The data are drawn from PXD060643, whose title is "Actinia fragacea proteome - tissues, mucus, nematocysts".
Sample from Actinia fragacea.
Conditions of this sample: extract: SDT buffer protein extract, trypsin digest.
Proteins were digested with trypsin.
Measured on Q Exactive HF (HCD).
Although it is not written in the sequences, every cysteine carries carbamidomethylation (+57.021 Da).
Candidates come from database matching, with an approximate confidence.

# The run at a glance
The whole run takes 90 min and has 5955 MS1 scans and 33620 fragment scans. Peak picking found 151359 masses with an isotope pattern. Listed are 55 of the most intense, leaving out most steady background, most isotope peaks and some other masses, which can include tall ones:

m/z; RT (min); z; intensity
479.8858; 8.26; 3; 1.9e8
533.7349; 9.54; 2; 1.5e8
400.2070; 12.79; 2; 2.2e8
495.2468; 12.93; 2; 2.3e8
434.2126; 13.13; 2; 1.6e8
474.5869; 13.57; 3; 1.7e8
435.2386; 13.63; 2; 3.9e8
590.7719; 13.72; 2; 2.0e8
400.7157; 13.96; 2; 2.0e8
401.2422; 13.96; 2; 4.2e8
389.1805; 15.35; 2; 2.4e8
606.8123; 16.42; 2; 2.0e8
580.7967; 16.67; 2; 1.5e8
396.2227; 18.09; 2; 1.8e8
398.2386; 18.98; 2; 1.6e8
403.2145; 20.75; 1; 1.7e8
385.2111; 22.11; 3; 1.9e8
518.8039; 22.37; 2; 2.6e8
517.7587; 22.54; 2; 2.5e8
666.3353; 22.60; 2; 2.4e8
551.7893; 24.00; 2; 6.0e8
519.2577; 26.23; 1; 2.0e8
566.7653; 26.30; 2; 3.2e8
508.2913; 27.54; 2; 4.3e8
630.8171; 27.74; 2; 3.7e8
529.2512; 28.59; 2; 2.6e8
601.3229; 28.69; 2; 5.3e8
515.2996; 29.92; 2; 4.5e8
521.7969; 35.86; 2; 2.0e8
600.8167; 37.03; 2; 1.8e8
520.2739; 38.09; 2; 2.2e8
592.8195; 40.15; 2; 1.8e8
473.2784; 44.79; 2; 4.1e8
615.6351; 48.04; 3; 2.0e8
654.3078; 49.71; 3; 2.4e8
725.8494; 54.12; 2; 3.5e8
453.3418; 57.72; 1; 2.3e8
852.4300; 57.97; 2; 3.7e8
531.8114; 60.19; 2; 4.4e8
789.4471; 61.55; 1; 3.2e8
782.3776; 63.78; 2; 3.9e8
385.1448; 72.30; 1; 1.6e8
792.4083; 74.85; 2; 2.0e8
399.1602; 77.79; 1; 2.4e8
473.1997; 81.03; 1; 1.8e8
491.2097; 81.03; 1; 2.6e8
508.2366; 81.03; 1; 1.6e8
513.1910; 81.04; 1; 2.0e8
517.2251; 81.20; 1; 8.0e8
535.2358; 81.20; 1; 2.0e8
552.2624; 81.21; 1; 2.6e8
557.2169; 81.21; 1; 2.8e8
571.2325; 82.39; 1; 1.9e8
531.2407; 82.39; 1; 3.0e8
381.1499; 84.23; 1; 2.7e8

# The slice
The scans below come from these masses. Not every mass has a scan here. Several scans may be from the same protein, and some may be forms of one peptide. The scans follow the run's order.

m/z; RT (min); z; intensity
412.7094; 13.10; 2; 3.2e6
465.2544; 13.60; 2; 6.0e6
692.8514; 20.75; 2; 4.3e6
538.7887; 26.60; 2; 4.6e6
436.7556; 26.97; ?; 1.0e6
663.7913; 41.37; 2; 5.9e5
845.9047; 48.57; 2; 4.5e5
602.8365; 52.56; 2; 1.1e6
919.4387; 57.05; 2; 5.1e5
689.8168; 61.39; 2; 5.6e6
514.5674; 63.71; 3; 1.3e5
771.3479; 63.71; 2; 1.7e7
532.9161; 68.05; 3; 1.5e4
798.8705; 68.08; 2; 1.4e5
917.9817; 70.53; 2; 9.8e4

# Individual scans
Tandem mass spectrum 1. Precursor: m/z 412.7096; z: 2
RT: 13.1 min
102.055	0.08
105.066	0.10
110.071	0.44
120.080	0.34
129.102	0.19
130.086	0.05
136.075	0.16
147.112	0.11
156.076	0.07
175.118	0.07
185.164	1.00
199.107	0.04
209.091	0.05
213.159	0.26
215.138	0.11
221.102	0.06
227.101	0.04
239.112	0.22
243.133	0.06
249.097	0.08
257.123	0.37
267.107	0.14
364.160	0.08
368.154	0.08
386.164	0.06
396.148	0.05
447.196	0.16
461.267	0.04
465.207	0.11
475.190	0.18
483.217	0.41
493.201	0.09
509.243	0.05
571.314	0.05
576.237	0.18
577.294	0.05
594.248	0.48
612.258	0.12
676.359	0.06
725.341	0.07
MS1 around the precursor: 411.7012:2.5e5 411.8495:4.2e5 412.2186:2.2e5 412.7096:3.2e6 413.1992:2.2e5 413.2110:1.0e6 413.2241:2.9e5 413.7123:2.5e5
Annotation: [(257.12, "y2"), (386.16, "y3"), (483.22, "y4"), (612.26, "y5"), (725.34, "y6"), (213.16, "b2"), (102.06, "y1-H2O"), (239.11, "y2-H2O"), (368.15, "y3-H2O"), (465.21, "y4-H2O"), (594.25, "y5-H2O"), (185.16, "a2"), (199.11, "internal EP-CO"), (209.09, "internal EP-H2O"), (215.14, "internal IE-CO"), (227.10, "internal EP"), (243.13, "internal IE"), (249.10, "internal EH-H2O"), (267.11, "internal EH"), (364.16, "internal PEH"), (493.20, "internal EPEH"), (110.07, "H immonium")]
First choice: VIEPEHT (confidence 0.99)
Source protein: beta-N-acetylhexosaminidase (LOC116300351, A0A6P8IF06, Actinia tenebrosa)

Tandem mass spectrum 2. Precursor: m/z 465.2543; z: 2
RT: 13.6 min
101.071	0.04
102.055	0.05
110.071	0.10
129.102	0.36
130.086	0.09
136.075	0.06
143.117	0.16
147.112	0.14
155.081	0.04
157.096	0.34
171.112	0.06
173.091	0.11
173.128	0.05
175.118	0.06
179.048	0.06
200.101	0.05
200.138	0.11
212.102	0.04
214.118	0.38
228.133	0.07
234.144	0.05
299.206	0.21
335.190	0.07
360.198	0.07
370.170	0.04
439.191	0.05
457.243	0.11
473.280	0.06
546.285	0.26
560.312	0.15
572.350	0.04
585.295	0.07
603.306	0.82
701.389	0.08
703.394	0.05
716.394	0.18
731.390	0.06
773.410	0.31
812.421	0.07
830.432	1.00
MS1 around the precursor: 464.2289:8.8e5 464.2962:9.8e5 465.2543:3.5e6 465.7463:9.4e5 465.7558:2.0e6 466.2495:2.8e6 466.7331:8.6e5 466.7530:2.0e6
Annotation: [(147.11, "y1"), (234.14, "y2"), (335.19, "y3"), (546.29, "y5"), (603.31, "y6"), (716.39, "y7"), (773.41, "y8"), (830.43, "y9"), (157.10, "b2"), (214.12, "b3"), (130.09, "y1-NH3"), (585.30, "y6-H2O"), (812.42, "y9-H2O"), (129.10, "a2"), (143.12, "internal GL-CO"), (155.08, "internal GP"), (171.11, "internal GL"), (212.10, "internal PN"), (228.13, "internal GGL"), (370.17, "internal GPNT")]
First choice: VGGLGPNTSK (confidence 0.99)
Source protein: Heterogeneous nuclear ribonucleoproteins A2/B1-like (LOC116286583, A0A6P8H0W0, Actinia tenebrosa)

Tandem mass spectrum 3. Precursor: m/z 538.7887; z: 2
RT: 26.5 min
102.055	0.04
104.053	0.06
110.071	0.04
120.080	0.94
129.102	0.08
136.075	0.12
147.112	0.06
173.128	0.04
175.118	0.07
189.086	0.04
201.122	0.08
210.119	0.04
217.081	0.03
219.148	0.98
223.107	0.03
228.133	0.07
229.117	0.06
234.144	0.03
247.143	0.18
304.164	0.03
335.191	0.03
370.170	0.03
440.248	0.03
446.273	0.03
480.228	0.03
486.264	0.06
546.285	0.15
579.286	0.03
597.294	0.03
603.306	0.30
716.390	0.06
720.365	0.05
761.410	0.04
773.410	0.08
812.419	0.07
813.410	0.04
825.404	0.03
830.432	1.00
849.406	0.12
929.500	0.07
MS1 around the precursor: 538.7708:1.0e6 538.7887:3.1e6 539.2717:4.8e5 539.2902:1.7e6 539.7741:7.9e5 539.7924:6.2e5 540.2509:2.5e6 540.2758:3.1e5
Compared with scan 2, this peptide measures about 147.07 Da heavier. Shared peaks include that scan's y1, y2, y3, y5, y6, y7, y8 and y9. Moved by the same mass: scan 2's b2 to 304.16 (b3 here).
Annotation: [(147.11, "y1"), (234.14, "y2"), (335.19, "y3"), (546.29, "y5"), (603.31, "y6"), (716.39, "y7"), (773.41, "y8"), (830.43, "y9"), (929.50, "y10"), (247.14, "b2"), (304.16, "b3"), (129.10, "y1-H2O"), (812.42, "y9-H2O"), (813.41, "y9-NH3"), (219.15, "a2"), (189.09, "internal TS"), (228.13, "internal GGL"), (370.17, "internal GPNT"), (120.08, "F immonium")]
First choice: FVGGLGPNTSK (confidence 0.99)
Source protein: Heterogeneous nuclear ribonucleoproteins A2/B1-like (LOC116286583, A0A6P8H0W0, Actinia tenebrosa)

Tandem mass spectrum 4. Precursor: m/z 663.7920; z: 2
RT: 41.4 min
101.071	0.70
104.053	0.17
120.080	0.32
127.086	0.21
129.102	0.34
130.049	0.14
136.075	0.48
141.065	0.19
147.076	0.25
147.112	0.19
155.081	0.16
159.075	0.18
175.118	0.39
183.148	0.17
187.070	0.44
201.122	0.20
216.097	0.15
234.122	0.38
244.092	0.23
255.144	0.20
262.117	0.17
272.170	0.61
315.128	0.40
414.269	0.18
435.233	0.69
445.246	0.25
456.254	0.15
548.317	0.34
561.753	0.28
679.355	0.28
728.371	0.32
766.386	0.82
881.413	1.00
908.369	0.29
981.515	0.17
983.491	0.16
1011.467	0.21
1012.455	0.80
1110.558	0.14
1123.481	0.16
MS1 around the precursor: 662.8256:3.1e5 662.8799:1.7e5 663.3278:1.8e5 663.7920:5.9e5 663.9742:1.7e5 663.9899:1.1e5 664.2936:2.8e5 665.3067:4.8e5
Annotation: [(175.12, "y1"), (272.17, "y2"), (435.23, "y3"), (548.32, "y4"), (679.36, "y5"), (766.39, "y6"), (881.41, "y7"), (1012.46, "y8"), (187.07, "b2"), (315.13, "b3"), (255.14, "y2-NH3"), (1123.48, "y9-NH3"), (561.75, "y9-H2O++"), (159.08, "a2"), (216.10, "internal DQ-CO"), (244.09, "internal DQ"), (101.07, "Q immonium"), (104.05, "M immonium"), (136.08, "Y immonium")]
First choice: ADQMDSMIYPR (confidence 0.99)
Source protein: a variant or close relative of beta-N-acetylhexosaminidase (LOC116300351, A0A6P8IF06, Actinia tenebrosa)

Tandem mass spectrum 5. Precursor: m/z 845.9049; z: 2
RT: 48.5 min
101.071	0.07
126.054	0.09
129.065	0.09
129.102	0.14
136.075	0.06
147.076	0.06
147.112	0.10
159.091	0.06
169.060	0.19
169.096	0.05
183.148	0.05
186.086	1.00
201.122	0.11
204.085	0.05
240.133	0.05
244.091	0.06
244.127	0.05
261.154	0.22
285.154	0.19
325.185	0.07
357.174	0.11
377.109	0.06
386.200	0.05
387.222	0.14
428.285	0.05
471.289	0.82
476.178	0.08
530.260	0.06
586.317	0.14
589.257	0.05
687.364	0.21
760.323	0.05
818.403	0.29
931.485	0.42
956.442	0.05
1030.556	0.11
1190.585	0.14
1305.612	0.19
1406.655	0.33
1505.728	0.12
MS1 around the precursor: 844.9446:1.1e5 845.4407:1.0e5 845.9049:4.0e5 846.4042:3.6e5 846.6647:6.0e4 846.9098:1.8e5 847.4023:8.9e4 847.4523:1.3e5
Annotation: [(147.11, "y1"), (261.15, "y2"), (471.29, "y4"), (586.32, "y5"), (687.36, "y6"), (818.40, "y7"), (931.49, "y8"), (1030.56, "y9"), (1190.59, "y10"), (1305.61, "y11"), (1406.66, "y12"), (1505.73, "y13"), (186.09, "b2"), (285.15, "b3"), (386.20, "b4"), (760.32, "b7"), (129.10, "y1-H2O"), (244.13, "y2-NH3"), (169.06, "b2-NH3"), (201.12, "internal VT"), (325.19, "internal PIN"), (377.11, "internal TDC"), (476.18, "internal VTDC"), (101.07, "Q immonium")]
First choice: GQVTDCVLMTDPINK (confidence 0.99)
Source protein: Heterogeneous nuclear ribonucleoproteins A2/B1-like (LOC116286583, A0A6P8H0W0, Actinia tenebrosa)

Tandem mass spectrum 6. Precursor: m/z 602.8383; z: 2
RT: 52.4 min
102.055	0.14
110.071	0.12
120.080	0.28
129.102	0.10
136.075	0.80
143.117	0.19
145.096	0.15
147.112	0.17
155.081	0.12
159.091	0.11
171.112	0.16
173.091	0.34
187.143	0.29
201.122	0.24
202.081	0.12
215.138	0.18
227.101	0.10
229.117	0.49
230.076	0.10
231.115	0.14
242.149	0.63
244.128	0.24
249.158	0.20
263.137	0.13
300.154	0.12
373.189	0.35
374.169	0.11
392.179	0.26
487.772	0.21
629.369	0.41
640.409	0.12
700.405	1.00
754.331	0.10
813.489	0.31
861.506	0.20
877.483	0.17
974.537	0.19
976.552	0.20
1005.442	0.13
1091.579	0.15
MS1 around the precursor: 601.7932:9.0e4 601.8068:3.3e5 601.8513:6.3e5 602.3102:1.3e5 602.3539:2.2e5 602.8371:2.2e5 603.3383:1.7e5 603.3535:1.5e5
Annotation: [(629.37, "y6"), (700.41, "y7"), (813.49, "y8"), (976.55, "y9"), (1091.58, "y10"), (229.12, "b2"), (392.18, "b3"), (374.17, "b3-H2O"), (201.12, "a2"), (143.12, "internal LG-CO"), (171.11, "internal LG"), (242.15, "internal IAG"), (136.08, "Y immonium")]
First choice: LDYIAGNLGLR (confidence 0.99)
Source protein: beta-N-acetylhexosaminidase (LOC116300351, A0A6P8IF06, Actinia tenebrosa)

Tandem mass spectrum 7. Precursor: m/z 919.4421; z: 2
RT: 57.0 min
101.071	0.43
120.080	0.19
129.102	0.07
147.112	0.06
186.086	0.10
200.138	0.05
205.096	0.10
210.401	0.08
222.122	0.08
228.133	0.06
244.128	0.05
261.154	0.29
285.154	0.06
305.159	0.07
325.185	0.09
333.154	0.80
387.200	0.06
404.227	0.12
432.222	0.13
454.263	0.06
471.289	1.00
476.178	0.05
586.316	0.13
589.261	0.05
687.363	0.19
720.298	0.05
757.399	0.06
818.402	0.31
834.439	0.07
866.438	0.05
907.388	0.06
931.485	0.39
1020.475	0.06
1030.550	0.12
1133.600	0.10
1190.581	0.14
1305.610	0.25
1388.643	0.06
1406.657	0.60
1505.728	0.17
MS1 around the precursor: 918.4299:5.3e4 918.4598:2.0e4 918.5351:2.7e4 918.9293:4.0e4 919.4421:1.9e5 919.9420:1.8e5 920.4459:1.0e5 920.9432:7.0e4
Relative to scan 5, the neutral mass is about 147.07 Da heavier. The peaks in common include scan 5's y6, y7, y8, y9, y10, y11, y12 and y13. Moved by the same mass: scan 5's b2 to 333.15 (b3 here), b3 to 432.22 (b4 here), b7 to 907.39 (b8 here).
Annotation: [(147.11, "y1"), (261.15, "y2"), (471.29, "y4"), (586.32, "y5"), (687.36, "y6"), (818.40, "y7"), (931.49, "y8"), (1030.55, "y9"), (1190.58, "y10"), (1305.61, "y11"), (1406.66, "y12"), (1505.73, "y13"), (205.10, "b2"), (333.15, "b3"), (432.22, "b4"), (907.39, "b8"), (1020.48, "b9"), (129.10, "y1-H2O"), (244.13, "y2-NH3"), (454.26, "y4-NH3"), (1388.64, "y12-H2O"), (305.16, "a3"), (404.23, "a4"), (186.09, "internal GQ"), (200.14, "internal QV-CO"), (228.13, "internal QV"), (285.15, "internal GQV"), (325.19, "internal PIN"), (476.18, "internal VTDC"), (101.07, "Q immonium"), (120.08, "F immonium")]
First choice: FGQVTDCVLMTDPINK (confidence 0.99)
Source protein: Heterogeneous nuclear ribonucleoproteins A2/B1-like (LOC116286583, A0A6P8H0W0, Actinia tenebrosa)

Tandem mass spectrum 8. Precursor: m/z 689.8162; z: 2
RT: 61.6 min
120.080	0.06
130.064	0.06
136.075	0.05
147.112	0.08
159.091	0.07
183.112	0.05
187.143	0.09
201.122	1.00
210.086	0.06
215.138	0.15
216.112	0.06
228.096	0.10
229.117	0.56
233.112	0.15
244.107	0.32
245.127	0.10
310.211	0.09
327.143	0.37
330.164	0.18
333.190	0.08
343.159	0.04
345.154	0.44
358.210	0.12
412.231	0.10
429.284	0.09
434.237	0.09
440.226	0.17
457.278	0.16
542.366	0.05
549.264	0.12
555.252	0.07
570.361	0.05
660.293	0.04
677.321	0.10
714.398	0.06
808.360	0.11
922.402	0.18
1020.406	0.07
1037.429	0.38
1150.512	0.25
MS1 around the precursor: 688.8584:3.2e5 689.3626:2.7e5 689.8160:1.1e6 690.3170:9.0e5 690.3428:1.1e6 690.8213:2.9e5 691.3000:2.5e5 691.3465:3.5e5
Annotation: [(147.11, "y1"), (333.19, "y2"), (434.24, "y3"), (549.26, "y4"), (677.32, "y5"), (808.36, "y6"), (922.40, "y7"), (1037.43, "y8"), (1150.51, "y9"), (229.12, "b2"), (660.29, "y5-NH3"), (1020.41, "y8-NH3"), (201.12, "a2"), (343.16, "internal LDN"), (159.09, "W immonium")]
First choice: DILDNMQDTWK (confidence 0.99)
Source protein: beta-N-acetylhexosaminidase (LOC116300351, A0A6P8IF06, Actinia tenebrosa)

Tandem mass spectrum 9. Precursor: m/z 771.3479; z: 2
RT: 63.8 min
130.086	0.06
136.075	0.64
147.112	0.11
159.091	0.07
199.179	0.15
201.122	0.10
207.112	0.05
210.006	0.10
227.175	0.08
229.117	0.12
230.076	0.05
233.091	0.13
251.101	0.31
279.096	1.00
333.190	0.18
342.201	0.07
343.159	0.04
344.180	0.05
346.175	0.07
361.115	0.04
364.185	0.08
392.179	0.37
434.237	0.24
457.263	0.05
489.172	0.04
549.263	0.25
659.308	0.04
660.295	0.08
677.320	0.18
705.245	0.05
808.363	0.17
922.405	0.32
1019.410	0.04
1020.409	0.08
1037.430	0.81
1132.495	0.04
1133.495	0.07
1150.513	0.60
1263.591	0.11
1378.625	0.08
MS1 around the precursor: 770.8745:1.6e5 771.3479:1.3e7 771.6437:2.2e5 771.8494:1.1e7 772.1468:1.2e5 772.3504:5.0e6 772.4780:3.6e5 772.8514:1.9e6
Relative to scan 8, the neutral mass is about 163.06 Da heavier. Shared peaks include that scan's y2, y3, y4, y5, y6, y7, y8 and y9. Moved by the same mass: that scan's b2 to 392.18 (b3 here).
Annotation: [(147.11, "y1"), (333.19, "y2"), (434.24, "y3"), (549.26, "y4"), (677.32, "y5"), (808.36, "y6"), (922.41, "y7"), (1037.43, "y8"), (1150.51, "y9"), (1263.59, "y10"), (1378.63, "y11"), (279.10, "b2"), (392.18, "b3"), (130.09, "y1-NH3"), (659.31, "y5-H2O"), (660.30, "y5-NH3"), (1019.41, "y8-H2O"), (1020.41, "y8-NH3"), (1132.50, "y9-H2O"), (1133.50, "y9-NH3"), (251.10, "a2"), (364.19, "a3"), (199.18, "internal IL-CO"), (201.12, "internal DI-CO"), (227.18, "internal IL"), (229.12, "internal DI"), (230.08, "internal DN"), (342.20, "internal DIL"), (343.16, "internal LDN"), (361.12, "internal DNM"), (489.17, "internal DNMQ"), (136.08, "Y immonium"), (159.09, "W immonium")]
First choice: YDILDNMQDTWK (confidence 0.99)
Source protein: beta-N-acetylhexosaminidase (LOC116300351, A0A6P8IF06, Actinia tenebrosa)

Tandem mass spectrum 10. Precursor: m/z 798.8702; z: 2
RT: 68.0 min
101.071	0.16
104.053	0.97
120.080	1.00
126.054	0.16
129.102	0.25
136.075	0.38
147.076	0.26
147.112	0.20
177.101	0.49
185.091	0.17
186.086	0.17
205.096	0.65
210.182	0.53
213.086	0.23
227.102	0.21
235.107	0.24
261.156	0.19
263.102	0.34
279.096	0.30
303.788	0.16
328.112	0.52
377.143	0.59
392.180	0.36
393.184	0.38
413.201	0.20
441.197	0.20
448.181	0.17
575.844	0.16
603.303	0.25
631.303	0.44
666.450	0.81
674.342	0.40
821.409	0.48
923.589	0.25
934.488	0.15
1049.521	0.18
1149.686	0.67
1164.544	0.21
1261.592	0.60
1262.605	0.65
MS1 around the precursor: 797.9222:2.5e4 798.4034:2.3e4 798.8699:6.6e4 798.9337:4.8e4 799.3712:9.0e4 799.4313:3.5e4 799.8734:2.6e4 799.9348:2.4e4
Annotation: [(147.11, "y1"), (261.16, "y2"), (603.30, "y5"), (674.34, "y6"), (821.41, "y7"), (934.49, "y8"), (1049.52, "y9"), (1164.54, "y10"), (1261.59, "y11"), (631.30, "y11++"), (205.10, "b2"), (129.10, "y1-H2O"), (177.10, "a2"), (185.09, "internal PD-CO"), (186.09, "internal AN"), (213.09, "internal PD"), (328.11, "internal PDD"), (441.20, "internal PDDL"), (104.05, "M immonium"), (120.08, "F immonium"), (1262.61, "y11 iso1")]
First choice: GFMPDDLFANVENK (confidence 0.99)
Source protein: a variant or close relative of beta-N-acetylhexosaminidase (LOC116300351, A0A6P8IF06, Actinia tenebrosa)

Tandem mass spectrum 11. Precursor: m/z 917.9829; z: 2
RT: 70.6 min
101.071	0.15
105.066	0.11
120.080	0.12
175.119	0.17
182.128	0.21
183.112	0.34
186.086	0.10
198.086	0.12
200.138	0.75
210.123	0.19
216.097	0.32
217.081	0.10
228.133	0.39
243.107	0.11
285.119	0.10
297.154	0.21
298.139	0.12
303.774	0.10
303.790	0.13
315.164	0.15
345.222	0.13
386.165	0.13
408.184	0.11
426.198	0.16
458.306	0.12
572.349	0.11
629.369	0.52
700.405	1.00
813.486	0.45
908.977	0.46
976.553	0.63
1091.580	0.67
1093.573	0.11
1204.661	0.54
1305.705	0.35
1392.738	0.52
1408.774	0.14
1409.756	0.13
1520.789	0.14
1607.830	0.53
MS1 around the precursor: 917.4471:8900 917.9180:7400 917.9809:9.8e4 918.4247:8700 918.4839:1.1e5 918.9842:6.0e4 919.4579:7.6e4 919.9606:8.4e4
Compared with scan 6, the neutral mass is about 630.29 Da heavier. Recurring here: that scan's y6, y7, y8, y9 and y10.
Annotation: [(175.12, "y1"), (345.22, "y3"), (458.31, "y4"), (572.35, "y5"), (629.37, "y6"), (700.41, "y7"), (813.49, "y8"), (976.55, "y9"), (1091.58, "y10"), (1204.66, "y11"), (1305.71, "y12"), (1392.74, "y13"), (1520.79, "y14"), (1607.83, "y15"), (228.13, "b2"), (315.16, "b3"), (210.12, "b2-H2O"), (297.15, "b3-H2O"), (298.14, "b3-NH3"), (426.20, "b4-NH3"), (101.07, "a1"), (200.14, "a2"), (908.98, "p-H2O++"), (198.09, "internal SQ-H2O"), (216.10, "internal SQ"), (243.11, "internal AGN")]
First choice: QVSQSTLDYIAGNLGLR (confidence 0.99)
Source protein: beta-N-acetylhexosaminidase (LOC116300351, A0A6P8IF06, Actinia tenebrosa)

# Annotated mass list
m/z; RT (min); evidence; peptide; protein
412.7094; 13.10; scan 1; VIEPEHT; beta-N-acetylhexosaminidase (A0A6P8IF06)
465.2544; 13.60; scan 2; VGGLGPNTSK; Heterogeneous nuclear ribonucleoproteins A2/B1-like (A0A6P8H0W0)
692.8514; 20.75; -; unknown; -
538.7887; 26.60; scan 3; FVGGLGPNTSK; Heterogeneous nuclear ribonucleoproteins A2/B1-like (A0A6P8H0W0)
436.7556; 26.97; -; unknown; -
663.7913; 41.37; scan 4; ADQMDSMIYPR; a variant or close relative of beta-N-acetylhexosaminidase (A0A6P8IF06)
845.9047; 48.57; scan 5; GQVTDCVLMTDPINK; Heterogeneous nuclear ribonucleoproteins A2/B1-like (A0A6P8H0W0)
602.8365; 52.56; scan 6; LDYIAGNLGLR; beta-N-acetylhexosaminidase (A0A6P8IF06)
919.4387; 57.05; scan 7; FGQVTDCVLMTDPINK; Heterogeneous nuclear ribonucleoproteins A2/B1-like (A0A6P8H0W0)
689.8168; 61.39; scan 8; DILDNMQDTWK; beta-N-acetylhexosaminidase (A0A6P8IF06)
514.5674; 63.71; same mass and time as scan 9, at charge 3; YDILDNMQDTWK; beta-N-acetylhexosaminidase (A0A6P8IF06)
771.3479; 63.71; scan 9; YDILDNMQDTWK; beta-N-acetylhexosaminidase (A0A6P8IF06)
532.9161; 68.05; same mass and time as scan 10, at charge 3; GFMPDDLFANVENK; a variant or close relative of beta-N-acetylhexosaminidase (A0A6P8IF06)
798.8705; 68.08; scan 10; GFMPDDLFANVENK; a variant or close relative of beta-N-acetylhexosaminidase (A0A6P8IF06)
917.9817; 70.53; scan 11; QVSQSTLDYIAGNLGLR; beta-N-acetylhexosaminidase (A0A6P8IF06)

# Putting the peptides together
- Scans 1, 4, 6, 8, 9, 10 and 11: 7 peptides of beta-N-acetylhexosaminidase (LOC116300351, A0A6P8IF06, Actinia tenebrosa) or of its close relatives.
- Scans 2, 3, 5 and 7: 4 peptides of Heterogeneous nuclear ribonucleoproteins A2/B1-like (LOC116286583, A0A6P8H0W0, Actinia tenebrosa). These scans cover residues 16-26 and 36-51 of its 410 residues.